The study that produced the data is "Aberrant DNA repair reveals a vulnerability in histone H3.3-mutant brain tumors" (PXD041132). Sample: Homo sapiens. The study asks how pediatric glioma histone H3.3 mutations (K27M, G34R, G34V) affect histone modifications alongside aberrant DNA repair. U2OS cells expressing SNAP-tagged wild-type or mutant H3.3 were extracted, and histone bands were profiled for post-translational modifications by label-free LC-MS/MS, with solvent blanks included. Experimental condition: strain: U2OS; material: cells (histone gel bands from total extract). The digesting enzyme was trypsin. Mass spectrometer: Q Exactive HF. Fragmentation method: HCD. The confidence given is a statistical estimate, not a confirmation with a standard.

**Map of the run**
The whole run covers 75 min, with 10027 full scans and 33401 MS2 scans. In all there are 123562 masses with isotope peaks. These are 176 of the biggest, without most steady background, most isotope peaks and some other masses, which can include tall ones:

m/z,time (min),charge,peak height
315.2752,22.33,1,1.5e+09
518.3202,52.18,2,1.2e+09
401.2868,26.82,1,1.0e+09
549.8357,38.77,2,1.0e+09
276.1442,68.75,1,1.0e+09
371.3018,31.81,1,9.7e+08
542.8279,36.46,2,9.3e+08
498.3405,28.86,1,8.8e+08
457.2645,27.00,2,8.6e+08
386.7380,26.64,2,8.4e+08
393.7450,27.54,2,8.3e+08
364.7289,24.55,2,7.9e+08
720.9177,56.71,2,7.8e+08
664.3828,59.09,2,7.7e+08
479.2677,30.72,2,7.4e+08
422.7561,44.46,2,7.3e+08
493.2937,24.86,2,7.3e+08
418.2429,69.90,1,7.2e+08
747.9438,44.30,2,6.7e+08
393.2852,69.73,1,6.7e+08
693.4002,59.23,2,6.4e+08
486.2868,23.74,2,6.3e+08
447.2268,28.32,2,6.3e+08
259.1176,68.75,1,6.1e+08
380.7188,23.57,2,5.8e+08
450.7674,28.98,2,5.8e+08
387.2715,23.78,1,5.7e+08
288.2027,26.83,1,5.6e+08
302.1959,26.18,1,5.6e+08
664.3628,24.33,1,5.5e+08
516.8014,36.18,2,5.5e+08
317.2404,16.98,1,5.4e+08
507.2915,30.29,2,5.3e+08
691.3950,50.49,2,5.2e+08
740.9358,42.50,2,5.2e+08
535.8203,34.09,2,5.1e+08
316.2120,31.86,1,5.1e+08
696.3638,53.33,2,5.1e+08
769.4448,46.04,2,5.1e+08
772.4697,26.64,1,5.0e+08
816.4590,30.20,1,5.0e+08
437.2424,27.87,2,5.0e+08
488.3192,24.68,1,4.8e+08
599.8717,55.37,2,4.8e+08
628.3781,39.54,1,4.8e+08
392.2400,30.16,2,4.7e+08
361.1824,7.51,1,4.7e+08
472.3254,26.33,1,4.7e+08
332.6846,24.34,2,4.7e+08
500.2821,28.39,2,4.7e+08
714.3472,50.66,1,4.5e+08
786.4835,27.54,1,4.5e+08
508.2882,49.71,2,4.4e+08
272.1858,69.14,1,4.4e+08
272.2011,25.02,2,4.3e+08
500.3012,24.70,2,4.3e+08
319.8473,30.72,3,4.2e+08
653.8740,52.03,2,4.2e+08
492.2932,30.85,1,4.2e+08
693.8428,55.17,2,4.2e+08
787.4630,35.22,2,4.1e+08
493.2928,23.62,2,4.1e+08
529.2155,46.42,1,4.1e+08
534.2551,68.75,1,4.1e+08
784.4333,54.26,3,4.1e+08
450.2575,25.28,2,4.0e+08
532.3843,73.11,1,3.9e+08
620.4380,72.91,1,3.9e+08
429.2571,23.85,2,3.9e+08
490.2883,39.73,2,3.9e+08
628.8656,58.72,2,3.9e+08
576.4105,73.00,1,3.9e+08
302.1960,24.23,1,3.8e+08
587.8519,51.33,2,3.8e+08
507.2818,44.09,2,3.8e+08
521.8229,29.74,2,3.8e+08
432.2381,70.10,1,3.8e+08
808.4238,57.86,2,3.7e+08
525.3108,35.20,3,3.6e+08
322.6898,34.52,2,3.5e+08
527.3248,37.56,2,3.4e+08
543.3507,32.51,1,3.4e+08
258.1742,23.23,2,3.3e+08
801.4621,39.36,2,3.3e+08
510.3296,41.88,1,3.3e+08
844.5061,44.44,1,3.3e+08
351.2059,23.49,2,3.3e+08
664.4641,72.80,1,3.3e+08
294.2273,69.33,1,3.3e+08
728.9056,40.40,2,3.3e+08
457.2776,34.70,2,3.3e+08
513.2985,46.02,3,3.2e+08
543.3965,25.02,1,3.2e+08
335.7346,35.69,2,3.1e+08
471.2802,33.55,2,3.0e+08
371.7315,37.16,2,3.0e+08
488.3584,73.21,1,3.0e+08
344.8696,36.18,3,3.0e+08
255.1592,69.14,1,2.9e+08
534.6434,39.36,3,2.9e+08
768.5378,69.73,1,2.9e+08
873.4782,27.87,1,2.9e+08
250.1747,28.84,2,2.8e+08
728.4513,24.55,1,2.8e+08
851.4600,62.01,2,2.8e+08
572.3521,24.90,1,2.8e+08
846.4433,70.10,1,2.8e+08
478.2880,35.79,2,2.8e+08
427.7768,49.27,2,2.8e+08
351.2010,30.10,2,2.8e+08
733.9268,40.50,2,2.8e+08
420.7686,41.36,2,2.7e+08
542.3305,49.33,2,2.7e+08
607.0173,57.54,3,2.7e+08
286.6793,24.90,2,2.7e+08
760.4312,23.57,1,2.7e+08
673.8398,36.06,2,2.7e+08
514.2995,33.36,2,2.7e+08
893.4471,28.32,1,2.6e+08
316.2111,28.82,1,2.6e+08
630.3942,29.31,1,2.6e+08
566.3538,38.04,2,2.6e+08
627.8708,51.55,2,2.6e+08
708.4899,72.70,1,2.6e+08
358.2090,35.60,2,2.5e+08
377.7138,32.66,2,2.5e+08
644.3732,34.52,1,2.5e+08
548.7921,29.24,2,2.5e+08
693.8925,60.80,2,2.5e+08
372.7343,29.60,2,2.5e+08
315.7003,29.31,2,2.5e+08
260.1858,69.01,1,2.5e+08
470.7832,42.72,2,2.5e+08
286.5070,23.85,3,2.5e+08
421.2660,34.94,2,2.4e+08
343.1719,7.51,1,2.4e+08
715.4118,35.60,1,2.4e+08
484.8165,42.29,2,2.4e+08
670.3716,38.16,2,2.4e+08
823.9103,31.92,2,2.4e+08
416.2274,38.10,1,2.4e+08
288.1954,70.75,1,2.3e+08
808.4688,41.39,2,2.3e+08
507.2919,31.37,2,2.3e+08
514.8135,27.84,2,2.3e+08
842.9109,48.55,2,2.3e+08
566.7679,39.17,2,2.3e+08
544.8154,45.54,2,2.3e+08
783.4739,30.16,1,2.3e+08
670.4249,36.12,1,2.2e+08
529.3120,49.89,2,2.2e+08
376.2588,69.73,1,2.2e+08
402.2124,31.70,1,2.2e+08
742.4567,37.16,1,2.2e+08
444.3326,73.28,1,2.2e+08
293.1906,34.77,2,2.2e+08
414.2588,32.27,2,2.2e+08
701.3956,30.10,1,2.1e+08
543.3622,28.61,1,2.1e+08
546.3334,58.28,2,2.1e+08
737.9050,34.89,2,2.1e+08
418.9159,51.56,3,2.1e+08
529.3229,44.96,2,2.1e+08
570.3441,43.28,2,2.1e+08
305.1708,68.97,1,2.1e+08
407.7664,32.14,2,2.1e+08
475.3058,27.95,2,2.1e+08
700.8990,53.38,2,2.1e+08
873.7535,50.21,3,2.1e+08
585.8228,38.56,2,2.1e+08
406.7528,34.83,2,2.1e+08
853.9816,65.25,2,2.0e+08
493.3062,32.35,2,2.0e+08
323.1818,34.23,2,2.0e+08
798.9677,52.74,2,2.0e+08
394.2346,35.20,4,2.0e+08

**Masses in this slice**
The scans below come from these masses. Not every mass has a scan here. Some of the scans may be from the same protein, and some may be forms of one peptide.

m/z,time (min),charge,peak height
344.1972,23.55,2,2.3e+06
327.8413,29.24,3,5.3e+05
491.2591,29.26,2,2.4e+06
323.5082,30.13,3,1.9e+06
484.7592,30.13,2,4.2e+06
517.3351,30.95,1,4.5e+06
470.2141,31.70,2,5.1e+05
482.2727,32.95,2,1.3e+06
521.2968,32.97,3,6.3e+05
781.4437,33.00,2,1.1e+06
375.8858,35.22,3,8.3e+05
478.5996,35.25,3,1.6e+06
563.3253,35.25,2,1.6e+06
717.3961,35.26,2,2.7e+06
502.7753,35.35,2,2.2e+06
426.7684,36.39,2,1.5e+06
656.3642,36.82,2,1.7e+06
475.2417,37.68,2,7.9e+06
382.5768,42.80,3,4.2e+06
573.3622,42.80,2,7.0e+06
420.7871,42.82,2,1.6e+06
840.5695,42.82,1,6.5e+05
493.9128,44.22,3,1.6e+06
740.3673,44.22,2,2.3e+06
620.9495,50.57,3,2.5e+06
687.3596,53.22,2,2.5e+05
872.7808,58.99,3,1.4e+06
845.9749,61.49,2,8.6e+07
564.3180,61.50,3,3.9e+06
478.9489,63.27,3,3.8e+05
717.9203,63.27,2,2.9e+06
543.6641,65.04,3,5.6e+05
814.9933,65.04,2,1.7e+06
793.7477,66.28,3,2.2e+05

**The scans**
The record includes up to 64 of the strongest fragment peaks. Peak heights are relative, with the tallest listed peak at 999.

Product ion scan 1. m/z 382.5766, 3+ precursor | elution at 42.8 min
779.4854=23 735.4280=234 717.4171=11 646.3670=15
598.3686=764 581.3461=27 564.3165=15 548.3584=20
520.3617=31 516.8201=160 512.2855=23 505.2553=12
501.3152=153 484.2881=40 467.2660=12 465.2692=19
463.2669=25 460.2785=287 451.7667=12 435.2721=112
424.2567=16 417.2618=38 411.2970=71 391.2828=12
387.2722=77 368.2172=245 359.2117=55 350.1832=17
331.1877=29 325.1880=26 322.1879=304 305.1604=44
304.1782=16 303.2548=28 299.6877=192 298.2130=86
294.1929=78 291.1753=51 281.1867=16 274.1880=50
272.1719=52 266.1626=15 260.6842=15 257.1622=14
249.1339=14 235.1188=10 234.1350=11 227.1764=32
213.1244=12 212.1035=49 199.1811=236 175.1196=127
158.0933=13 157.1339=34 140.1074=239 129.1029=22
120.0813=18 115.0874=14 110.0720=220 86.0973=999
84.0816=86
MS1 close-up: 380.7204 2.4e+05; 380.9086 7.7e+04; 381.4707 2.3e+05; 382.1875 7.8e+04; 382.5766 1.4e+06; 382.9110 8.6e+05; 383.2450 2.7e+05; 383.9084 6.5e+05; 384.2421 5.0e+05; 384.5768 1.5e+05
Assignment: LLK[Propionyl]HPNIVR
Reliability: 0.90
Protein: Calcium/calmodulin-dependent protein kinase type II subunit delta (CAMK2D, Q13557) (or a close relative)
Matched peaks:
- 86.0973: Imm-L/I
- 598.3686: y5
- 322.1879: internal K[Propionyl]H
- 460.2785: y7(2+)
- 368.2172: y6(2+)
- 199.1811: a2
- 735.4280: y6
- 110.0720: Imm-H
- 299.6877: y5(2+)
- 516.8201: y8(2+)
- 501.3152: y4
- 175.1196: y1
- 435.2721: internal LK[Propionyl]H
- 298.2130: internal LK[Propionyl]
- 294.1929: internal K[Propionyl]H-CO
- 387.2722: y3
- 411.2970: b3
- 291.1753: y5-NH3(2+)
- 274.1880: y2
- 212.1035: internal PN
- 484.2881: y4-NH3
- 227.1764: b2
- 520.3617: a4
- 581.3461: y5-NH3
- 325.1880: internal PNI
- 548.3584: b4
- 424.2567: internal PNIV
- 257.1622: y2-NH3
- 158.0933: y1-NH3
- 451.7667: y7-NH3(2+)
- 235.1188: internal HP

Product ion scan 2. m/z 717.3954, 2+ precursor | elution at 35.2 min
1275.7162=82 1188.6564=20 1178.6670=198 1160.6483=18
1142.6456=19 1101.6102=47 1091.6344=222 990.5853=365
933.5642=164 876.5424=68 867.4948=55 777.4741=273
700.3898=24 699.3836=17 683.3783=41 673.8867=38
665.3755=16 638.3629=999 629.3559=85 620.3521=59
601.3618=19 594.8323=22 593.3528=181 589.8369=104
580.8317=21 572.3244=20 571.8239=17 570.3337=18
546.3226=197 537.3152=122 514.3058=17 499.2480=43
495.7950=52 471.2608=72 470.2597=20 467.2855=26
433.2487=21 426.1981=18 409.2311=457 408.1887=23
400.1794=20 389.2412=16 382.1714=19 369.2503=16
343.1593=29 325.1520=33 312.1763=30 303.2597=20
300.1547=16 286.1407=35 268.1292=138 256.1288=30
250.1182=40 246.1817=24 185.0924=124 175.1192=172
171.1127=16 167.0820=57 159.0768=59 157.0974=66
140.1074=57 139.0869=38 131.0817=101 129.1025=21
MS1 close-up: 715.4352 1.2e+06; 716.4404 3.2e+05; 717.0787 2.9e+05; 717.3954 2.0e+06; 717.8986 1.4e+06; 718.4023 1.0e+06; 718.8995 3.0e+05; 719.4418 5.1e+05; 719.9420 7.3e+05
Assignment: SAPSTGGVK[Propionyl]K[Propionyl]PHR
Reliability: 0.90
Protein: Histone H3.3 (H3-3A, P84243)
Matched peaks:
- 638.3629: y11(2+)
- 409.2311: y3
- 990.5853: y8
- 777.4741: y5
- 1091.6344: y9
- 1178.6670: y10
- 546.3226: y9(2+)
- 593.3528: y4
- 175.1192: y1
- 933.5642: y7
- 268.1292: internal PST-H2O
- 185.0924: internal PS
- 537.3152: y9-H2O(2+)
- 589.8369: y10(2+)
- 131.0817: a2
- 629.3559: y11-H2O(2+)
- 1275.7162: y11
- 876.5424: y6
- 157.0974: internal GV
- 159.0768: b2
- 167.0820: internal PS-H2O
- 495.7950: y8(2+)
- 499.2480: internal PSTGGV
- 673.8867: y12(2+)
- 286.1407: internal PST
- 325.1520: b4-H2O
- 256.1288: b3
- 312.1763: y2
- 343.1593: b4
- 467.2855: y7(2+)
- 129.1025: internal GV-CO
- 580.8317: y10-H2O(2+)
- 1160.6483: y10-H2O
- 426.1981: b5-H2O
- 369.2503: internal K[Propionyl]K[Propionyl]

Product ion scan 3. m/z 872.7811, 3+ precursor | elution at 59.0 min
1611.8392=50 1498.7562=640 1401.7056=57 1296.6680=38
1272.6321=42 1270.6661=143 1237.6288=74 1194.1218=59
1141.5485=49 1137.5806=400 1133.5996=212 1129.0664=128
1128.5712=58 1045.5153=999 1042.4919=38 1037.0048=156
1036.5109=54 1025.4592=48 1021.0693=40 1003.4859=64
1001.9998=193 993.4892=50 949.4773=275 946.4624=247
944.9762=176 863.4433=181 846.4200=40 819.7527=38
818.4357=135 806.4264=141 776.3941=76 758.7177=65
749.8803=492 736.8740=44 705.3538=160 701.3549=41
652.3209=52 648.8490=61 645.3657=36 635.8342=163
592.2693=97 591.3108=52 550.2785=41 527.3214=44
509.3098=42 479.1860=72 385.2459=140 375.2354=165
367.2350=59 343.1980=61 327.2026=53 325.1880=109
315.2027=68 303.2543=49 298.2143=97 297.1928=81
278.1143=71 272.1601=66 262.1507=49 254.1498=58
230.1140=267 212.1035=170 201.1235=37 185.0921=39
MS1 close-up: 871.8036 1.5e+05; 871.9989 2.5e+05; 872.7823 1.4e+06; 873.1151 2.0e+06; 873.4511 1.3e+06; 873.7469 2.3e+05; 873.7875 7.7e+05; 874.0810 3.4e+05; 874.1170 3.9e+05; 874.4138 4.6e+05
Assignment: AASLK[Propionyl]SNYNLPMHK[Propionyl]MINTDLSR
Reliability: 0.90
Protein: Large ribosomal subunit protein uL4 (RPL4, P36578)
Matched peaks:
- 1045.5153: y17(2+)
- 1498.7562: y12
- 749.8803: y12(2+)
- 1137.5806: y18(2+)
- 949.4773: y8
- 230.1140: b3
- 1133.5996: y9
- 1001.9998: y16(2+)
- 863.4433: y14(2+)
- 944.9762: y15(2+)
- 212.1035: b3-H2O
- 375.2354: y3
- 635.8342: y10(2+)
- 705.3538: y6
- 1037.0048: y17-NH3(2+)
- 1270.6661: y10
- 806.4264: y13(2+)
- 385.2459: internal SLK[Propionyl]
- 818.4357: y7
- 1129.0664: y18-NH3(2+)
- 325.1880: b4-H2O
- 298.2143: internal LK[Propionyl]
- 1237.6288: y20(2+)
- 479.1860: internal SNYN
- 278.1143: internal NY
- 315.2027: a4
- 272.1601: internal K[Propionyl]S
- 343.1980: b4
- 367.2350: internal SLK[Propionyl]-H2O
- 1194.1218: y19(2+)
- 254.1498: internal K[Propionyl]S-H2O
- 1128.5712: y18-H2O(2+)
- 1401.7056: y11
- 1036.5109: y17-H2O(2+)
- 591.3108: y5
- 1611.8392: y13
- 993.4892: y16-NH3(2+)
- 262.1507: y2
- 527.3214: b5
- 509.3098: b5-H2O
- 701.3549: y11(2+)
- 550.2785: internal PMHK[Propionyl]
- 201.1235: internal SL

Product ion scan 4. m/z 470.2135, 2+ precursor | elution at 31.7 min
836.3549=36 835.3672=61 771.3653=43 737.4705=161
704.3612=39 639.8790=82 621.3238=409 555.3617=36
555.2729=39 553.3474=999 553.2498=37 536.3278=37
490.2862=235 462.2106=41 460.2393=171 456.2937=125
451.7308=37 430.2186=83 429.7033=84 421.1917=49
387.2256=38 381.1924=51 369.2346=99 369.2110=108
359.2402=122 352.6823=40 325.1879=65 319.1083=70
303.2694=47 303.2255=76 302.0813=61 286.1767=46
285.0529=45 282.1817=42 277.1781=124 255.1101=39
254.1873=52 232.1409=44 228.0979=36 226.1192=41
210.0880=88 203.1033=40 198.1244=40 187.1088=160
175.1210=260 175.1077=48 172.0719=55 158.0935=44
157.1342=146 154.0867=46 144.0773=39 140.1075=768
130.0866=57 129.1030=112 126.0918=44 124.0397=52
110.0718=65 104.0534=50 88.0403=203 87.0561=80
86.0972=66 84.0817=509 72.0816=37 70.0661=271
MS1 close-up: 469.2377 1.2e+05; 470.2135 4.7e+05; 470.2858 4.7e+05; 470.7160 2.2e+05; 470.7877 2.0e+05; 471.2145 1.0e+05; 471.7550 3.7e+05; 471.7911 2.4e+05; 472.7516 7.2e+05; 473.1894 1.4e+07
Assignment: NGM[Oxidation]MMK[Propionyl]R
Reliability: 0.90
Protein: Endoplasmic reticulum resident protein 44 (ERP44, Q9BS26)
Matched peaks:
- 621.3238: y4
- 175.1210: y1
- 490.2862: y3
- 359.2402: y2
- 87.0561: a1
- 319.1083: b3
- 302.0813: b3-NH3
- 172.0719: b2
- 104.0534: Imm-M
- 158.0935: y1-NH3
- 704.3612: y5-CH4SO
- 255.1101: b3-CH4SO
- 144.0773: a2

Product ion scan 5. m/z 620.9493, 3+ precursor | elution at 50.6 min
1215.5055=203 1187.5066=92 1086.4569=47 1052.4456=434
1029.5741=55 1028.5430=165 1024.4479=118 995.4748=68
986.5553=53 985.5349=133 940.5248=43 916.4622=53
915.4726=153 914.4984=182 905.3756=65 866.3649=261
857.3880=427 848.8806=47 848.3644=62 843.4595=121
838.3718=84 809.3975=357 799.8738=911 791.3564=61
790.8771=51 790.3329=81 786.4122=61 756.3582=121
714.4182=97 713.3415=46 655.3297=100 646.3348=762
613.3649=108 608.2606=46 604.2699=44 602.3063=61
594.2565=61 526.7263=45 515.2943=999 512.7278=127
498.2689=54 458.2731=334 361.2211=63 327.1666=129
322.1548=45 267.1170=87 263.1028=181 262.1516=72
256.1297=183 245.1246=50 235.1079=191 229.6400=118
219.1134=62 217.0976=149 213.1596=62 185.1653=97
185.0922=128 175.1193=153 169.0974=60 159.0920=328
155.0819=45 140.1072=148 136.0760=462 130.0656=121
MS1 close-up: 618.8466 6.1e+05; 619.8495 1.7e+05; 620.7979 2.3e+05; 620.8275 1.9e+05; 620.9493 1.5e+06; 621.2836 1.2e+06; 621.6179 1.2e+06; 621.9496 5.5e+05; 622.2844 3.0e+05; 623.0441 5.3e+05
Assignment: FDSSDRSAWYMGPVSR
Reliability: 0.99
Protein: Crk-like protein (CRKL, P46109)
Matched peaks:
- 515.2943: y5
- 799.8738: y14(2+)
- 646.3348: y6
- 136.0760: Imm-Y
- 1052.4456: b9
- 857.3880: y15(2+)
- 809.3975: y7
- 458.2731: y4
- 159.0920: Imm-W
- 866.3649: b8
- 1215.5055: b10
- 235.1079: a2
- 263.1028: b2
- 175.1193: y1
- 756.3582: y13(2+)
- 1024.4479: a9
- 229.6400: y4(2+)
- 655.3297: y11(2+)
- 1187.5066: a10
- 838.3718: a8
- 262.1516: y2
- 995.4748: y8
- 361.2211: y3
- 498.2689: y5-NH3
- 245.1246: y2-NH3
- 848.8806: y15-NH3(2+)
- 608.2606: b10(2+)
- 526.7263: b9(2+)
- 155.0819: internal GP

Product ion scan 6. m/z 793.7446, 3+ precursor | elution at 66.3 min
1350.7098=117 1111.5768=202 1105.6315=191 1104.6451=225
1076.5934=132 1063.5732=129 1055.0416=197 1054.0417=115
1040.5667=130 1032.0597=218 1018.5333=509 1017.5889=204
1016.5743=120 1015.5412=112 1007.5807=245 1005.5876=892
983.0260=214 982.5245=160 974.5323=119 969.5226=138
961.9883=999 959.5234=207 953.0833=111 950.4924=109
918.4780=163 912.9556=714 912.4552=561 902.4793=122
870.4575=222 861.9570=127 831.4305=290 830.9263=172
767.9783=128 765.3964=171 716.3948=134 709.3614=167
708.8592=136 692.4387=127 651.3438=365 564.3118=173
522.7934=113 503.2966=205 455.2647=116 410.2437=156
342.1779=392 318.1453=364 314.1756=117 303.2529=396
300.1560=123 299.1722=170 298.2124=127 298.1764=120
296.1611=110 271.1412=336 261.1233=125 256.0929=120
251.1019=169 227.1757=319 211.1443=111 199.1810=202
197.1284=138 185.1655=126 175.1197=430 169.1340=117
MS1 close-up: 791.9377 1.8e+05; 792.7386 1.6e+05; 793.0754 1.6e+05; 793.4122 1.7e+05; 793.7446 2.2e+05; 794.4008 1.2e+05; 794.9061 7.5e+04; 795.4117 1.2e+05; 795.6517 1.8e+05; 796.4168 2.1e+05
Assignment: GVNAIVYMIDAADREK[Propionyl]IEASR as its M+2 isotope
Reliability: 0.90
Protein: ADP-ribosylation factor-like protein 8B (ARL8B, Q9NVJ2)
Matched peaks:
- 961.9883: y16(2+)
- 912.9556: y15(2+) iso1
- 912.4552: y15(2+)
- 1018.5333: y17(2+)
- 175.1197: y1
- 342.1779: b4
- 651.3438: y11(2+)
- 271.1412: b3
- 831.4305: y14(2+) iso1
- 870.4575: y7-H2O
- 830.9263: y14(2+)
- 765.3964: y13(2+)
- 299.1722: internal NAI
- 709.3614: y12(2+) iso1
- 708.8592: y12(2+)
- 300.1560: internal IDA
- 455.2647: b5
- 1054.0417: y18(2+)
- 522.7934: y8(2+)

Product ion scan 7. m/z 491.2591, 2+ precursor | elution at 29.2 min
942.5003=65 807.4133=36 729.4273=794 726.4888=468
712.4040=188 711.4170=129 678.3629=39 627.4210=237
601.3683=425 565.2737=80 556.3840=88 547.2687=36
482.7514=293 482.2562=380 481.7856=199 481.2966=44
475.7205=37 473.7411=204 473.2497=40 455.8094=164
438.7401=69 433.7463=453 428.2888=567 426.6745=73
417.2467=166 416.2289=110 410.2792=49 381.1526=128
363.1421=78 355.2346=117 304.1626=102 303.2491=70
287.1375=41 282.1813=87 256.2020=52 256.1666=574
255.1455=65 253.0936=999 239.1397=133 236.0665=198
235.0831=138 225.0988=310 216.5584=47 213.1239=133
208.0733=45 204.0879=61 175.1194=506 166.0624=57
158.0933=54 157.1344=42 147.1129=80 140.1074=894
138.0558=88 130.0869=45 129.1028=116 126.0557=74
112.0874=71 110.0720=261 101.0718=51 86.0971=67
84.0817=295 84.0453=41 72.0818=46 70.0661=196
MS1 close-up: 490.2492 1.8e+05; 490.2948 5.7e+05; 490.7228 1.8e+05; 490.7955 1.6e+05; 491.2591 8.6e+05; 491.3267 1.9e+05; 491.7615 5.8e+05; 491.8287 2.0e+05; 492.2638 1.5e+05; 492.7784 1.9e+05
Assignment: DHQK[Propionyl]LER
Reliability: 0.90
Protein: Calcium/calmodulin-dependent protein kinase type II subunit delta (CAMK2D, Q13557) (or a close relative)
Matched peaks:
- 253.0936: b2
- 729.4273: y5
- 175.1194: y1
- 433.7463: y6(2+)
- 601.3683: y4
- 482.2562: prec-H2O(2+)
- 225.0988: a2
- 482.7514: prec-NH3(2+)
- 110.0720: Imm-H
- 712.4040: y5-NH3
- 417.2467: y3
- 235.0831: b2-H2O
- 711.4170: y5-H2O
- 381.1526: b3
- 304.1626: y2
- 565.2737: b4
- 363.1421: b3-H2O
- 112.0874: Imm-R-NH3
- 86.0971: Imm-L/I
- 158.0933: y1-NH3
- 101.0718: Imm-Q
- 287.1375: y2-NH3
- 84.0453: Imm-E-H2O
- 678.3629: b5
- 547.2687: b4-H2O

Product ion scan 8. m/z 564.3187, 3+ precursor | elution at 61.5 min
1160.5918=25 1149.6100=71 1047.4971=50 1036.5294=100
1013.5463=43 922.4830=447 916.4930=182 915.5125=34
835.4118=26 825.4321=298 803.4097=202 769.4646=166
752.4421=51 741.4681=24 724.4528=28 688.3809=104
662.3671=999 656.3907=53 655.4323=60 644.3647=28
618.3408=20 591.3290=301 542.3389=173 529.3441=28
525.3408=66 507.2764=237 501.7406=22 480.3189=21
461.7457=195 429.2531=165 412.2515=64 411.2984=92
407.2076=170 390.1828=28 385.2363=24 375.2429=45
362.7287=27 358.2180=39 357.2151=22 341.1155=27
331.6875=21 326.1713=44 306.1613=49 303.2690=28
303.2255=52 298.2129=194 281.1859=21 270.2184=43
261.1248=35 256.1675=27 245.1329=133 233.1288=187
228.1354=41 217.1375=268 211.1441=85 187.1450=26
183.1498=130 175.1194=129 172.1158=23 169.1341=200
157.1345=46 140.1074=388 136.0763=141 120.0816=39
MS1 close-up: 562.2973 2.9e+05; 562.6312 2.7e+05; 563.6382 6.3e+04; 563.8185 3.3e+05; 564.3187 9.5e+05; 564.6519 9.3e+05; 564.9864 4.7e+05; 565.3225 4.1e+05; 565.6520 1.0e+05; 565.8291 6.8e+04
Assignment: IMLK[Propionyl]LNPYAK[Propionyl]TMR
Reliability: 0.90
Protein: Large ribosomal subunit protein uL4 (RPL4, P36578)
Matched peaks:
- 662.3671: y5
- 922.4830: y7
- 591.3290: y4
- 825.4321: y6
- 217.1375: a2
- 461.7457: y7(2+)
- 298.2129: internal LK[Propionyl]
- 233.1288: internal PY-CO
- 542.3389: b4
- 407.2076: y3
- 769.4646: b6
- 429.2531: internal MLK[Propionyl]
- 136.0763: Imm-Y
- 245.1329: b2
- 175.1194: y1
- 1036.5294: y8
- 411.2984: internal LK[Propionyl]L
- 1149.6100: y9
- 525.3408: internal LK[Propionyl]LN
- 752.4421: b6-NH3
- 306.1613: y2
- 270.2184: internal LK[Propionyl]-CO
- 228.1354: internal LN
- 358.2180: b3
- 261.1248: internal PY
- 390.1828: y3-NH3
- 256.1675: internal AK[Propionyl]
- 385.2363: b6(2+)
- 741.4681: a6
- 357.2151: internal AK[Propionyl]T
- 331.6875: y5(2+)

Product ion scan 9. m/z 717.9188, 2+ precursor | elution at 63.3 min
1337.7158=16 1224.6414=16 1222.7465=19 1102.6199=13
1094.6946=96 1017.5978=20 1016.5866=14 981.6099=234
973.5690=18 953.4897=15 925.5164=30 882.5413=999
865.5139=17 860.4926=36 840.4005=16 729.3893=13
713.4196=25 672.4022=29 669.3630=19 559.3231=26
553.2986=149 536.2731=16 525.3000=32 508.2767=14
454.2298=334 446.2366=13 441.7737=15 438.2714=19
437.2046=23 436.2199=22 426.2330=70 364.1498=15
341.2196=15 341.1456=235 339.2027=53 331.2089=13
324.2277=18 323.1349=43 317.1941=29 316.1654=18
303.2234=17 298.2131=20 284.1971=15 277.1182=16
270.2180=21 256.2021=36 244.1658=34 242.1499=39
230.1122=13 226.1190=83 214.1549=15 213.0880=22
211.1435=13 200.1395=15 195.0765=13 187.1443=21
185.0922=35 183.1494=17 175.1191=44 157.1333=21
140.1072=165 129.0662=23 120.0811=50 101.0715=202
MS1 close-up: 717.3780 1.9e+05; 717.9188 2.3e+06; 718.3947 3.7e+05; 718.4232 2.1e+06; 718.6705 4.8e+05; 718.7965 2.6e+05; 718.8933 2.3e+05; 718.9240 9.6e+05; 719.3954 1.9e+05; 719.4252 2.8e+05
Assignment: DPQLVPILIEAAR
Reliability: 0.99
Protein: Sterol-4-alpha-carboxylate 3-dehydrogenase, decarboxylating (NSDHL, Q15738)
Matched peaks:
- 882.5413: y8
- 454.2298: b4
- 341.1456: b3
- 981.6099: y9
- 101.0715: Imm-Q
- 553.2986: b5
- 1094.6946: y10
- 226.1190: internal PQ
- 426.2330: a4
- 339.2027: internal PQL
- 175.1191: y1
- 323.1349: b3-H2O
- 242.1499: internal QL
- 185.0922: a2
- 525.3000: a5
- 672.4022: y6
- 317.1941: y3
- 559.3231: y5
- 437.2046: b4-NH3
- 436.2199: b4-H2O
- 213.0880: b2
- 438.2714: internal PQLV
- 1222.7465: y11
- 324.2277: internal PIL
- 183.1494: internal PI-CO
- 865.5139: y8-NH3
- 536.2731: b5-NH3
- 341.2196: internal QLV
- 441.7737: y8(2+)
- 214.1549: internal QL-CO
- 195.0765: b2-H2O
- 446.2366: y4
- 211.1435: internal PI

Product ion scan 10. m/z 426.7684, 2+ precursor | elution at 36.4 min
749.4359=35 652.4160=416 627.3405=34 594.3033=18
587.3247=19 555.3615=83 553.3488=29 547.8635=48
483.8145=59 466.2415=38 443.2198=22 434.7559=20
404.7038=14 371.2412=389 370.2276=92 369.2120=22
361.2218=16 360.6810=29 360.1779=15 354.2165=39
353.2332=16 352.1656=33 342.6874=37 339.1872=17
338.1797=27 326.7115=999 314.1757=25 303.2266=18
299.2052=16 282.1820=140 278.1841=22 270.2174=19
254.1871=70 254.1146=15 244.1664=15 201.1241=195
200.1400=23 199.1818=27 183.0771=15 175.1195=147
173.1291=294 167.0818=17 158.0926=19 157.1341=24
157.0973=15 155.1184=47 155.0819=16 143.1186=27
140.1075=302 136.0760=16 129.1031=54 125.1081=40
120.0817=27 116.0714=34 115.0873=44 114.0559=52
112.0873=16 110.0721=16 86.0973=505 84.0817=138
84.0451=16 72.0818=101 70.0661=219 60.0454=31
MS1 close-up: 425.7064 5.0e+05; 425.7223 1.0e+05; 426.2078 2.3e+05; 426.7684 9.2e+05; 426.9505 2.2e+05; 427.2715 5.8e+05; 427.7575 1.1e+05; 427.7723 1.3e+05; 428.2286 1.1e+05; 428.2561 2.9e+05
Assignment: LSPK[Propionyl]PVR
Reliability: 0.90
Protein: Pleckstrin homology domain-containing family F member 1 (PLEKHF1, Q96S99)
Matched peaks:
- 326.7115: y5(2+)
- 86.0973: Imm-L/I
- 652.4160: y5
- 371.2412: y3
- 173.1291: a2
- 70.0661: Imm-P
- 201.1241: b2
- 175.1195: y1
- 282.1820: internal PK[Propionyl]
- 72.0818: Imm-V
- 370.2276: y6(2+)
- 555.3615: y4
- 254.1871: internal PK[Propionyl]-CO
- 354.2165: y3-NH3
- 60.0454: Imm-S
- 369.2120: internal SPK[Propionyl]
- 278.1841: y4(2+)
- 158.0926: y1-NH3
- 361.2218: y6-H2O(2+)
- 112.0873: Imm-R-NH3
- 353.2332: y3-H2O

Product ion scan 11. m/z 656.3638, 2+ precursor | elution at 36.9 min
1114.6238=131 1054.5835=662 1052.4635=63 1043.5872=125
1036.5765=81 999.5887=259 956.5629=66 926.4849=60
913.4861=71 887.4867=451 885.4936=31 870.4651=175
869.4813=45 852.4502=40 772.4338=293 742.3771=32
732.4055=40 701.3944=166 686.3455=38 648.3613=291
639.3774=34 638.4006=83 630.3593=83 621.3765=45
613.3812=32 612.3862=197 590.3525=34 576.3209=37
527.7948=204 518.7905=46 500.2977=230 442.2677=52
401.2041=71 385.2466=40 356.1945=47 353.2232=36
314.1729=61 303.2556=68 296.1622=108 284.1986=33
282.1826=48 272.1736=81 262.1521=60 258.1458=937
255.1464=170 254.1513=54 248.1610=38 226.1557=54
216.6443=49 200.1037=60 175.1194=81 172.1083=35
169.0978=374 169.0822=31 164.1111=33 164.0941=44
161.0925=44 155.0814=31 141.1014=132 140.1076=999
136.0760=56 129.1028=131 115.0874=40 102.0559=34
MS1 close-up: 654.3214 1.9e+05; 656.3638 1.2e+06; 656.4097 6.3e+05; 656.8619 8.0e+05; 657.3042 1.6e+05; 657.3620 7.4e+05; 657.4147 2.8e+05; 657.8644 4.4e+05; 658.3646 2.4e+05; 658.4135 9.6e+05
Assignment: KPTTEEK[Propionyl]K[Propionyl]PAA
Reliability: 0.90
Protein: Large ribosomal subunit protein uL4 (RPL4, P36578)
Matched peaks:
- 258.1458: y3
- 1054.5835: b8
- 527.7948: b8(2+)
- 870.4651: b7
- 1036.5765: b8-H2O
- 226.1557: b2
- 442.2677: y4
- 518.7905: b8-H2O(2+)
- 161.0925: y2
- 852.4502: b7-H2O
- 576.3209: b9(2+)
- 102.0559: Imm-E

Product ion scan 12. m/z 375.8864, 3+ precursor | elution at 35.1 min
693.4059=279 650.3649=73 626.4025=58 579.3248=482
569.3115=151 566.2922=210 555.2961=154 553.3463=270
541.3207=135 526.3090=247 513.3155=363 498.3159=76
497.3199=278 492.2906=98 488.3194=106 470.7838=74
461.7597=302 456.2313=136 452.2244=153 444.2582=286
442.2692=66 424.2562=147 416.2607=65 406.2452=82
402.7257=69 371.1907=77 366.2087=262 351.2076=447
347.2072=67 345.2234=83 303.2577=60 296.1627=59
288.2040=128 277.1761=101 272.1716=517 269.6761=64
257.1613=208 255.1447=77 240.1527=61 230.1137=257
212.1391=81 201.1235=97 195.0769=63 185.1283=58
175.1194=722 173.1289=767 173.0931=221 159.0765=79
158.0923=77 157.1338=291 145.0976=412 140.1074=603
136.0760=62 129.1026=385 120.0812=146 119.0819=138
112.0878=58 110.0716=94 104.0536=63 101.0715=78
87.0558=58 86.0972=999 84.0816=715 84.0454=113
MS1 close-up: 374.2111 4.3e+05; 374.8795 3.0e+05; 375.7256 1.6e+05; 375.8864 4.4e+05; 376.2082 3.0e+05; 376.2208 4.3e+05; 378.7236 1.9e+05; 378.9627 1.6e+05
Assignment: EK[Propionyl]KMPK[Propionyl]PR
Reliability: 0.45
Other possibilities: EKK[Propionyl]MPK[Propionyl]PR, 0.40
Localization is not certain.
Protein: Nuclear ubiquitous casein and cyclin-dependent kinase substrate 1 (NUCKS1, Q9H1E3)
Matched peaks under the best match:
- 175.1194: y1
- 84.0816: Imm-K-NH3
- 272.1716: y2
- 553.3463: y4
- 555.2961: b4-H2O
- 424.2562: b3-H2O
- 84.0454: Imm-E-H2O
- 277.1761: y4(2+)
- 158.0923: y1-NH3
- 255.1447: y2-NH3
- 442.2692: b3
- 104.0536: Imm-M
- 296.1627: b2-H2O
- 112.0878: Imm-R-NH3

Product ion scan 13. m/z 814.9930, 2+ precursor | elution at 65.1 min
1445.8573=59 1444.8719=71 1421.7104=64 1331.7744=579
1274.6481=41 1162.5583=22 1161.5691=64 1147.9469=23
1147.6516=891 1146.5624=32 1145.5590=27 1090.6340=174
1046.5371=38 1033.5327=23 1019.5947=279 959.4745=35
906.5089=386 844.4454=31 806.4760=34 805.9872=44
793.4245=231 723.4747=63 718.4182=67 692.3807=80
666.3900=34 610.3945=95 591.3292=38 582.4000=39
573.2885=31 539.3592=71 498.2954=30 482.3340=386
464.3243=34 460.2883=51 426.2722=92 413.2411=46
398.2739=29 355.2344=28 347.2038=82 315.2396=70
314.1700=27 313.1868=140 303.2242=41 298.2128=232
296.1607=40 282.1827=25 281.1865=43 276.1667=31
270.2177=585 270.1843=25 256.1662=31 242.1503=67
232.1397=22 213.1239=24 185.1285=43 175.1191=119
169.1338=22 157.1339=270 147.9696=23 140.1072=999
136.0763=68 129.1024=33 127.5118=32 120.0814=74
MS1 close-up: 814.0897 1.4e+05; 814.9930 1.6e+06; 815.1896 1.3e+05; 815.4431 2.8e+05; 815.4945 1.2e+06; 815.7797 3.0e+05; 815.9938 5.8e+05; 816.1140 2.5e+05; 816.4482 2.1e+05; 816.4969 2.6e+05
Assignment: K[Propionyl]LK[Propionyl]GAILTTMLATR
Reliability: 0.85
Protein: Calcium/calmodulin-dependent protein kinase type II subunit delta (CAMK2D, Q13557) (or a close relative)
Matched peaks:
- 1147.6516: y11
- 270.2177: a2
- 1331.7744: y12
- 482.3340: b3
- 906.5089: y8
- 1019.5947: y9
- 157.1339: a1
- 298.2128: b2
- 793.4245: y7
- 1090.6340: y10
- 313.1868: internal K[Propionyl]GA
- 175.1191: y1
- 610.3945: b5
- 426.2722: internal LK[Propionyl]GA
- 347.2038: y3
- 692.3807: y6
- 539.3592: b4
- 242.1503: internal K[Propionyl]G
- 723.4747: b6
- 460.2883: y4
- 805.9872: prec-H2O(2+)
- 185.1285: internal AI
- 281.1865: b2-NH3
- 582.4000: a5
- 591.3292: y5
- 464.3243: b3-H2O
- 666.3900: y12(2+)
- 806.4760: prec-NH3(2+)
- 276.1667: y2
- 355.2344: internal LK[Propionyl]G

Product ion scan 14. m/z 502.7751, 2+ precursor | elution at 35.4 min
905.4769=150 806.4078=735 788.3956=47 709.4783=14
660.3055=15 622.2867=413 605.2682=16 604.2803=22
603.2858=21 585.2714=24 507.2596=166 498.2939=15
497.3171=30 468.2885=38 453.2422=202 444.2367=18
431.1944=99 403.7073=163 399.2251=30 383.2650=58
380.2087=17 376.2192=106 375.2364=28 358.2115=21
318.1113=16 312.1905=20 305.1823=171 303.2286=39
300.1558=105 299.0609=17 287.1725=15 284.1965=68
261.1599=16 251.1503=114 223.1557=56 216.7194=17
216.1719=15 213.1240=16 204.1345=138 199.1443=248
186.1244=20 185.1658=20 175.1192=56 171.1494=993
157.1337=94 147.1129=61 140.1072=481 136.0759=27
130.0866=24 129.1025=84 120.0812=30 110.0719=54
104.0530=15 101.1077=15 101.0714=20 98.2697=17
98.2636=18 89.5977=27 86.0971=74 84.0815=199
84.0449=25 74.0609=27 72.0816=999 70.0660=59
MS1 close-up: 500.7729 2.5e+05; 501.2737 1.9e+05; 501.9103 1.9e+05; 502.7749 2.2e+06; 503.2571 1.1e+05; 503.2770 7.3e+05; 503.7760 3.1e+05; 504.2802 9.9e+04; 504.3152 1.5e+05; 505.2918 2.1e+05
Assignment: VVK[Propionyl]DMATGK
Reliability: 0.90
Protein: Nucleolysin TIAR (TIAL1, Q01085) (or a close relative)
Matched peaks:
- 72.0816: Imm-V
- 171.1494: a2
- 806.4078: y7
- 622.2867: y6
- 199.1443: b2
- 453.2422: y8(2+)
- 84.0815: Imm-K-NH3
- 305.1823: y3
- 507.2596: y5
- 403.7073: y7(2+)
- 905.4769: y8
- 204.1345: y2
- 376.2192: y4
- 300.1558: internal K[Propionyl]D
- 431.1944: internal K[Propionyl]DM
- 129.1025: y1-H2O
- 284.1965: internal VK[Propionyl]
- 147.1129: y1
- 383.2650: b3
- 788.3956: y7-H2O
- 399.2251: internal VK[Propionyl]D
- 74.0609: Imm-T
- 130.0866: y1-NH3
- 604.2803: y6-H2O
- 358.2115: y4-H2O
- 186.1244: y2-H2O
- 444.2367: y8-H2O(2+)
- 318.1113: internal DMA
- 104.0530: Imm-M
- 498.2939: b4
- 287.1725: y3-H2O
- 101.1077: Imm-K

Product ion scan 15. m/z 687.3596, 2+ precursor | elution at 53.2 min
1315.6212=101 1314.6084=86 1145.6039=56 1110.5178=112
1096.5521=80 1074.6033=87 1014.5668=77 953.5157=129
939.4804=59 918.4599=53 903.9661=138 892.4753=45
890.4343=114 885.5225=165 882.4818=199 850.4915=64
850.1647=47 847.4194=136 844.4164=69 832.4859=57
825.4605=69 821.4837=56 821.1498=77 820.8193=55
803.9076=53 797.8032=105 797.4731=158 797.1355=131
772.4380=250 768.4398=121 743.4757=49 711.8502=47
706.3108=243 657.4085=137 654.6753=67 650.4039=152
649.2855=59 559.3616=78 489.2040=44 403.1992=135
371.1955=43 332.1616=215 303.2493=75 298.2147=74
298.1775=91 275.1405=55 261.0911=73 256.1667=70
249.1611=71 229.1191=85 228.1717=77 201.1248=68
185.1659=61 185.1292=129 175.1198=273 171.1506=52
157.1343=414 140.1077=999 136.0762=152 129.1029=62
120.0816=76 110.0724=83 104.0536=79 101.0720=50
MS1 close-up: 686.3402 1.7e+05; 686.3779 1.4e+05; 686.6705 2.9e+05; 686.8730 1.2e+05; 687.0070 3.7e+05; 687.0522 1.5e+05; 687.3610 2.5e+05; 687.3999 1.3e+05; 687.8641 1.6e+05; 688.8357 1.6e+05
Assignment: LDMEIDGQK[Propionyl]LR
Reliability: 0.90
Protein: SWI/SNF-related matrix-associated actin-dependent regulator of chromatin subfamily B member 1 (SMARCB1, Q12824)
Matched peaks:
- 175.1198: y1
- 772.4380: y6
- 332.1616: a3
- 885.5225: y7
- 657.4085: y5
- 229.1191: b2
- 104.0536: Imm-M
- 1014.5668: y8
- 201.1248: a2
- 1145.6039: y9
- 101.0720: Imm-Q
- 489.2040: b4

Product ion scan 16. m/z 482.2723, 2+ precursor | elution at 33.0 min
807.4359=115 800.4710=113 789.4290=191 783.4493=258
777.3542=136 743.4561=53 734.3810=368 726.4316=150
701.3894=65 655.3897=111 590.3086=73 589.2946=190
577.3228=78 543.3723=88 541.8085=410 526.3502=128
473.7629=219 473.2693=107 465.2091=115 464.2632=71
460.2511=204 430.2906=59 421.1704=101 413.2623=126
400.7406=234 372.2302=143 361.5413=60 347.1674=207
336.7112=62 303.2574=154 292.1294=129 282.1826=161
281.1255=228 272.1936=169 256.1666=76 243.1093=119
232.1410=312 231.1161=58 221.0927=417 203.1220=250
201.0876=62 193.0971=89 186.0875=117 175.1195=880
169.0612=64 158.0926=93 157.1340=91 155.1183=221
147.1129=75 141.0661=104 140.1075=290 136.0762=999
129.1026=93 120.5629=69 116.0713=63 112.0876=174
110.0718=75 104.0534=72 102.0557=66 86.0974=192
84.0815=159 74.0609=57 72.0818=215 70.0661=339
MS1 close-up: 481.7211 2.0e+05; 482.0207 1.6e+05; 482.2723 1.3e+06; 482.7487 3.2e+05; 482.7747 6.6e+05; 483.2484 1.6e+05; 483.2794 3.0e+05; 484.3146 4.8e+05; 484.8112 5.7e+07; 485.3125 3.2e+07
Assignment: YGAEIVRR
Reliability: 0.98
Protein: Carbohydrate sulfotransferase 14 (CHST14, Q8NCH0)
Matched peaks:
- 136.0762: Imm-Y
- 175.1195: y1
- 221.0927: b2
- 783.4493: y7-NH3
- 400.7406: y7(2+)
- 473.7629: prec-NH3(2+)
- 72.0818: Imm-V
- 86.0974: Imm-L/I
- 789.4290: b7
- 112.0876: Imm-R-NH3
- 272.1936: y4(2+)
- 726.4316: y6-NH3
- 372.2302: y6(2+)
- 292.1294: b3
- 526.3502: y4-NH3
- 413.2623: y3-NH3
- 800.4710: y7
- 655.3897: y5-NH3
- 473.2693: prec-H2O(2+)
- 421.1704: b4
- 158.0926: y1-NH3
- 193.0971: a2
- 543.3723: y4
- 102.0557: Imm-E
- 201.0876: internal AE
- 336.7112: y5(2+)
- 430.2906: y3
- 743.4561: y6

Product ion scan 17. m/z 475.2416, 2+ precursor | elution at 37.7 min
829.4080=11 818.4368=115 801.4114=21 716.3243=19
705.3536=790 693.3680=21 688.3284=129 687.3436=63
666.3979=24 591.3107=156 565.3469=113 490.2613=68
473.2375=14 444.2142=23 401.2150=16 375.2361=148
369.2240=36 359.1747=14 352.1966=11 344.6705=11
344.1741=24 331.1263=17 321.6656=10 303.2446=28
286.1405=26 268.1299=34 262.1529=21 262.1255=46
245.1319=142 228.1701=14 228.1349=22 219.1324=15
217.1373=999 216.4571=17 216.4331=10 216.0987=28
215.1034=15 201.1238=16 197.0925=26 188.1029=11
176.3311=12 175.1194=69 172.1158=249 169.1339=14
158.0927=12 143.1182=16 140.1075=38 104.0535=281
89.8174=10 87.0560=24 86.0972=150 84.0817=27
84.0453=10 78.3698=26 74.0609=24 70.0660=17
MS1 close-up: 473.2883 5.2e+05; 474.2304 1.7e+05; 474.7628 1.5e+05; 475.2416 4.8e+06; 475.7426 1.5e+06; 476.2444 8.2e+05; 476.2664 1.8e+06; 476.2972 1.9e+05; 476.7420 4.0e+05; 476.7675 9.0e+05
Relative to scan 3, the neutral mass is about 1666.85 Da lighter. Shared peaks include that scan's y2, y3, y5, y6 and y7.
Assignment: MINTDLSR
Reliability: 0.99
Protein: Large ribosomal subunit protein uL4 (RPL4, P36578)
Matched peaks:
- 217.1373: a2
- 705.3536: y6
- 104.0535: Imm-M
- 591.3107: y5
- 86.0972: Imm-L/I
- 375.2361: y3
- 245.1319: b2
- 688.3284: b6
- 818.4368: y7
- 175.1194: y1
- 490.2613: y4
- 687.3436: y6-H2O
- 216.0987: internal NT
- 74.0609: Imm-T
- 344.1741: y6-H2O(2+)
- 87.0560: Imm-N
- 228.1349: internal IN
- 262.1529: y2
- 801.4114: y7-NH3
- 331.1263: internal NTD
- 201.1238: internal LS
- 359.1747: b3
- 473.2375: y4-NH3
- 158.0927: y1-NH3
- 188.1029: internal NT-CO
- 344.6705: y6-NH3(2+)

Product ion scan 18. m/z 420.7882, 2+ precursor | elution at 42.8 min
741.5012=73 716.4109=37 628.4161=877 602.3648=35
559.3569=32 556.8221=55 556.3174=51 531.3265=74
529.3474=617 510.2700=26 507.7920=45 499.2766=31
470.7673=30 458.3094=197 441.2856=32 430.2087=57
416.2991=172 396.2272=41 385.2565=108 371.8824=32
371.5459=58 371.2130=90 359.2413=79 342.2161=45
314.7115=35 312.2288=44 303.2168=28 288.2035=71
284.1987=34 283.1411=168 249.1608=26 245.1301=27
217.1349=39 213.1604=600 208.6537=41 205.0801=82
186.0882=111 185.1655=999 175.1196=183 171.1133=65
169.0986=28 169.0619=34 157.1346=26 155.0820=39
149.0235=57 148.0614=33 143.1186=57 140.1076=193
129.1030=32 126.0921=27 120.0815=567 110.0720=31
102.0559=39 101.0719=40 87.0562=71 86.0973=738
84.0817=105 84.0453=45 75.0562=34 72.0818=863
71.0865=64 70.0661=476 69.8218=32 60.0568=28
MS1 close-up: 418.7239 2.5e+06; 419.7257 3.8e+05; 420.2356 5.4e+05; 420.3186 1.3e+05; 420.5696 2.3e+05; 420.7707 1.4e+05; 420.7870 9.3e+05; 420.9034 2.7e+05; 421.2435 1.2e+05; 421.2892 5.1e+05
Assignment: VLVAVK[Propionyl]R
Reliability: 0.90
Protein: Electron transfer flavoprotein subunit beta (ETFB, P38117)
Matched peaks:
- 185.1655: a2
- 628.4161: y5
- 72.0818: Imm-V
- 86.0973: Imm-L/I
- 529.3474: y4
- 213.1604: b2
- 458.3094: y3
- 175.1196: y1
- 359.2413: y2
- 741.5012: y6
- 171.1133: internal VA
- 143.1186: internal VA-CO
- 342.2161: y2-NH3
- 312.2288: b3
- 314.7115: y5(2+)
- 284.1987: internal VK[Propionyl]
- 441.2856: y3-NH3

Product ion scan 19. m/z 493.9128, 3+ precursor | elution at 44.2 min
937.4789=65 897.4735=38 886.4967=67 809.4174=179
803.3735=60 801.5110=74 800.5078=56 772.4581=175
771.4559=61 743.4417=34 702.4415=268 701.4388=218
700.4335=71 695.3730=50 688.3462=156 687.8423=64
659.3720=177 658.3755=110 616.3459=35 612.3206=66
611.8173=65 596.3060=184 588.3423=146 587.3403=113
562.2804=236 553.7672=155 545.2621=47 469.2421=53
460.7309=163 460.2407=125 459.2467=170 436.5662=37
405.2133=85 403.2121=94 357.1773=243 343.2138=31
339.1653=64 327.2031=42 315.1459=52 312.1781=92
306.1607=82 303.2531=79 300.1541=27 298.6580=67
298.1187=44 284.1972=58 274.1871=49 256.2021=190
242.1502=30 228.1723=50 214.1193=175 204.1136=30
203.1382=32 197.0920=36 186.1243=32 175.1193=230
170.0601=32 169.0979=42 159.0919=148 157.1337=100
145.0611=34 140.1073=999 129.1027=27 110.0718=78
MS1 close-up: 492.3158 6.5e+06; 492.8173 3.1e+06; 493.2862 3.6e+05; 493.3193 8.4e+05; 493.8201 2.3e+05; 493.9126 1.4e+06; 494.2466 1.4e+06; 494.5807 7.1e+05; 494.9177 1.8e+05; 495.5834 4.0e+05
Assignment: DGK[Propionyl]WQNVHFHR
Reliability: 0.90
Protein: Calcium/calmodulin-dependent protein kinase type II subunit delta (CAMK2D, Q13557)
Matched peaks:
- 357.1773: b3
- 562.2804: y8(2+)
- 175.1193: y1
- 596.3060: y4
- 809.4174: y6
- 459.2467: y3
- 460.7309: y7-NH3(2+)
- 553.7672: y8-NH3(2+)
- 159.0919: Imm-W
- 312.1781: y2
- 405.2133: y6(2+)
- 110.0718: Imm-H
- 298.6580: y4(2+)
- 937.4789: y7
- 339.1653: b3-H2O
- 469.2421: y7(2+)
- 695.3730: y5
- 436.5662: y9(3+)
- 145.0611: a2

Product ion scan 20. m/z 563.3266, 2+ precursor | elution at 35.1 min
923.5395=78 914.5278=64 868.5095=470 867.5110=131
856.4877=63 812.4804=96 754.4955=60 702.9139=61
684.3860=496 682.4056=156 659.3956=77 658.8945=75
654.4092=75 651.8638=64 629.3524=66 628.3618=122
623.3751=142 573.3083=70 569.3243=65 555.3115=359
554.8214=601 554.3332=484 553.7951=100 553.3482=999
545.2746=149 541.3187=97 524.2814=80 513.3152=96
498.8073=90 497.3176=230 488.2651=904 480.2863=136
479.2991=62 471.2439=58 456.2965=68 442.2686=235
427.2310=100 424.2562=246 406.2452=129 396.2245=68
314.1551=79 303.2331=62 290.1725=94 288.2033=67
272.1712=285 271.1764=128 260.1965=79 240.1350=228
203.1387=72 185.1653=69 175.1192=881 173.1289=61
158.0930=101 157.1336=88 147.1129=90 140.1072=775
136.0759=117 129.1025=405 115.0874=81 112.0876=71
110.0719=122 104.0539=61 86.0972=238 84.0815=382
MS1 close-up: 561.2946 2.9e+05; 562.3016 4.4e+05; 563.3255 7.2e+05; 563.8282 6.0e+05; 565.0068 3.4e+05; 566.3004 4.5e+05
Assignment: EKK[Propionyl]MPK[Propionyl]PR
Reliability: 0.90
Protein: Nuclear ubiquitous casein and cyclin-dependent kinase substrate 1 (NUCKS1, Q9H1E3)
Matched peaks:
- 553.3482: y4
- 175.1192: y1
- 554.8214: prec-NH3(2+)
- 684.3860: y5
- 868.5095: y6
- 84.0815: Imm-K-NH3
- 272.1712: y2
- 424.2562: b3-H2O
- 442.2686: b3
- 240.1350: b2-H2O
- 158.0930: y1-NH3
- 541.3187: internal KK[Propionyl]MP
- 498.8073: y7(2+)
- 112.0876: Imm-R-NH3
- 573.3083: b4
- 456.2965: y3
- 104.0539: Imm-M

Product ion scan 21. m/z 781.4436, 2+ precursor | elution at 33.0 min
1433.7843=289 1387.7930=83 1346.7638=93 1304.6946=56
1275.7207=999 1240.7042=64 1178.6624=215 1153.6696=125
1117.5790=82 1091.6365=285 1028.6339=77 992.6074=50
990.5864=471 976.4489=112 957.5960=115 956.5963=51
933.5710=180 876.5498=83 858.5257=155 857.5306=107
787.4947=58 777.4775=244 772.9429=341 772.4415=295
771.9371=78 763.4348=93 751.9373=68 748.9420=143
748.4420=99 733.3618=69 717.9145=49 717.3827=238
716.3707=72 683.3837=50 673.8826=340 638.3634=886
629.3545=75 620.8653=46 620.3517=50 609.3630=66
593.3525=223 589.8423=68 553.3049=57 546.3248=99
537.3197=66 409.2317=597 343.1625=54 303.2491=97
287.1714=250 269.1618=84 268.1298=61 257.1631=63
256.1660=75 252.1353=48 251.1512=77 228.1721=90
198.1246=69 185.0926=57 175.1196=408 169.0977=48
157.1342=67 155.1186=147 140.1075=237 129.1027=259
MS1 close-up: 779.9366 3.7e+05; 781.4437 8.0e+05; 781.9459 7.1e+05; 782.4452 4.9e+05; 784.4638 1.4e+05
Against scan 2, this peptide measures about 128.10 Da heavier. The peaks in common include that scan's y8, y9, y9(2+), y10, y10(2+), y11, y11(2+) and y12(2+). Shifted by that mass: scan 2's b2 to 287.1714 (b3 here).
Assignment: KSAPSTGGVK[Propionyl]K[Propionyl]PHR
Reliability: 0.90
Protein: Histone H3.3 (H3-3A, P84243)
Matched peaks:
- 1275.7207: y11
- 638.3634: y11(2+)
- 409.2317: y3
- 990.5864: y8
- 175.1196: y1
- 772.9429: prec-NH3(2+)
- 673.8826: y12(2+)
- 772.4415: prec-H2O(2+)
- 1433.7843: y13
- 1091.6365: y9
- 287.1714: b3
- 777.4775: y5
- 717.3827: y13(2+)
- 593.3525: y4
- 1178.6624: y10
- 933.5710: y7
- 1153.6696: b11
- 546.3248: y9(2+)
- 1346.7638: y12
- 269.1618: b3-H2O
- 876.5498: y6
- 1387.7930: b13
- 629.3545: y11-H2O(2+)
- 198.1246: b2-H2O
- 589.8423: y10(2+)
- 537.3197: y9-H2O(2+)
- 185.0926: internal PS
- 343.1625: internal SAPS
- 169.0977: internal AP

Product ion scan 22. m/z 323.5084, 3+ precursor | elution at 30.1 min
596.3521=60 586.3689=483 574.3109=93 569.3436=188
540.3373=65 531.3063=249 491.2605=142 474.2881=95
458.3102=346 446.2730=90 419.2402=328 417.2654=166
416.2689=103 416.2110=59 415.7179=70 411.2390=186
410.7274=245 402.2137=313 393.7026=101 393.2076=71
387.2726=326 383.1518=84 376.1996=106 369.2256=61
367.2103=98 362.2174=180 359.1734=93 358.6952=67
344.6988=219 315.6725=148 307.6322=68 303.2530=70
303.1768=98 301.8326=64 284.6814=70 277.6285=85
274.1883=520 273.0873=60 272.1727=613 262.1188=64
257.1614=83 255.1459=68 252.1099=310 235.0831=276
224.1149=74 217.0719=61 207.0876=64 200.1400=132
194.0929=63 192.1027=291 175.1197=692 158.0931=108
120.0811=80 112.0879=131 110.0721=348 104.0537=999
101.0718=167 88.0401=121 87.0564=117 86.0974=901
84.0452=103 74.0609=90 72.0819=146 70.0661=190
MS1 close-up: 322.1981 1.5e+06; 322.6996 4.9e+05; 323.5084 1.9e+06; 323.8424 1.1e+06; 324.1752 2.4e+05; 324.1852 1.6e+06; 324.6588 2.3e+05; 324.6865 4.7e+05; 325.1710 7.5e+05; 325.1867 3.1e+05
Assignment: MNHQALVR
Reliability: 0.99
Protein: Golgi-resident adenosine 3',5'-bisphosphate 3'-phosphatase (BPNT2, Q9NX62)
Matched peaks:
- 104.0537: Imm-M
- 86.0974: Imm-L/I
- 175.1197: y1
- 274.1883: y2
- 586.3689: y5
- 110.0721: Imm-H
- 458.3102: y4
- 419.2402: y7(2+)
- 387.2726: y3
- 252.1099: internal NH
- 410.7274: y7-NH3(2+)
- 569.3436: y5-NH3
- 362.2174: y6(2+)
- 101.0718: Imm-Q
- 72.0819: Imm-V
- 112.0879: Imm-R-NH3
- 87.0564: Imm-N
- 158.0931: y1-NH3
- 84.0452: Imm-Q-NH3
- 383.1518: b3
- 257.1614: y2-NH3
- 224.1149: internal NH-CO

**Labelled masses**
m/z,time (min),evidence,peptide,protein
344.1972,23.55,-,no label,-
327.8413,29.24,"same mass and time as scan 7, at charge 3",DHQK[Propionyl]LER,CAMK2D (or a close relative)
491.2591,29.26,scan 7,DHQK[Propionyl]LER,CAMK2D (or a close relative)
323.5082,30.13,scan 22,MNHQALVR,BPNT2
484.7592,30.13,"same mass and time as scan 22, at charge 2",MNHQALVR,BPNT2
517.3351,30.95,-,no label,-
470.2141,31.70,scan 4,NGM[Oxidation]MMK[Propionyl]R,ERP44
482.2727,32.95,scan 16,YGAEIVRR,CHST14
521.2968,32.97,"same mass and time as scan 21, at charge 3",KSAPSTGGVK[Propionyl]K[Propionyl]PHR,H3-3A
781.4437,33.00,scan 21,KSAPSTGGVK[Propionyl]K[Propionyl]PHR,H3-3A
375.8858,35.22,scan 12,EK[Propionyl]KMPK[Propionyl]PR (site uncertain),NUCKS1
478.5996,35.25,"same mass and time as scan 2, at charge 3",SAPSTGGVK[Propionyl]K[Propionyl]PHR,H3-3A
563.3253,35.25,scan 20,EKK[Propionyl]MPK[Propionyl]PR,NUCKS1
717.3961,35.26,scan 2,SAPSTGGVK[Propionyl]K[Propionyl]PHR,H3-3A
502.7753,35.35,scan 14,VVK[Propionyl]DMATGK,TIAL1 (or a close relative)
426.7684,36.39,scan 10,LSPK[Propionyl]PVR,PLEKHF1
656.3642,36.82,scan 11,KPTTEEK[Propionyl]K[Propionyl]PAA,RPL4
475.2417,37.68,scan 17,MINTDLSR,RPL4
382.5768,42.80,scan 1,LLK[Propionyl]HPNIVR,CAMK2D (or a close relative)
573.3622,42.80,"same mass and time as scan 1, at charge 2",LLK[Propionyl]HPNIVR,CAMK2D (or a close relative)
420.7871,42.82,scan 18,VLVAVK[Propionyl]R,ETFB
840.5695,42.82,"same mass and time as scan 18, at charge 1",VLVAVK[Propionyl]R,ETFB
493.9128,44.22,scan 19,DGK[Propionyl]WQNVHFHR,CAMK2D
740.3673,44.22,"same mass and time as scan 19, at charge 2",DGK[Propionyl]WQNVHFHR,CAMK2D
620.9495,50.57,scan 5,FDSSDRSAWYMGPVSR,CRKL
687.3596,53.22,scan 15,LDMEIDGQK[Propionyl]LR,SMARCB1
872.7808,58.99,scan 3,AASLK[Propionyl]SNYNLPMHK[Propionyl]MINTDLSR,RPL4
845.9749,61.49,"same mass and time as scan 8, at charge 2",IMLK[Propionyl]LNPYAK[Propionyl]TMR,RPL4
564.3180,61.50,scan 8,IMLK[Propionyl]LNPYAK[Propionyl]TMR,RPL4
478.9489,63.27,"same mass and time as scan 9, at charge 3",DPQLVPILIEAAR,NSDHL
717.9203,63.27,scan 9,DPQLVPILIEAAR,NSDHL
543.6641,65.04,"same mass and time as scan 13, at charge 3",K[Propionyl]LK[Propionyl]GAILTTMLATR,CAMK2D (or a close relative)
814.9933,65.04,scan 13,K[Propionyl]LK[Propionyl]GAILTTMLATR,CAMK2D (or a close relative)
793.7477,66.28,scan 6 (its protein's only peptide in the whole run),GVNAIVYMIDAADREK[Propionyl]IEASR as its M+2 isotope,ARL8B (rests on one peptide)

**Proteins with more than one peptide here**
- Scans 1, 7, 13 and 19: 4 peptides of Calcium/calmodulin-dependent protein kinase type II subunit delta (CAMK2D, Q13557). These scans cover residues 54-60, 67-75, 299-312 and 459-469 of its 499 residues. 3 of the peptides could also come from a close relative.
- Scans 2 and 21: 2 peptides of Histone H3.3 (H3-3A, P84243). These scans cover residues 28-41 of its 136 residues.
- Scans 3, 8, 11 and 17: 4 peptides of Large ribosomal subunit protein uL4 (RPL4, P36578). These scans cover residues 270-291, 324-336 and 417-427 of its 427 residues.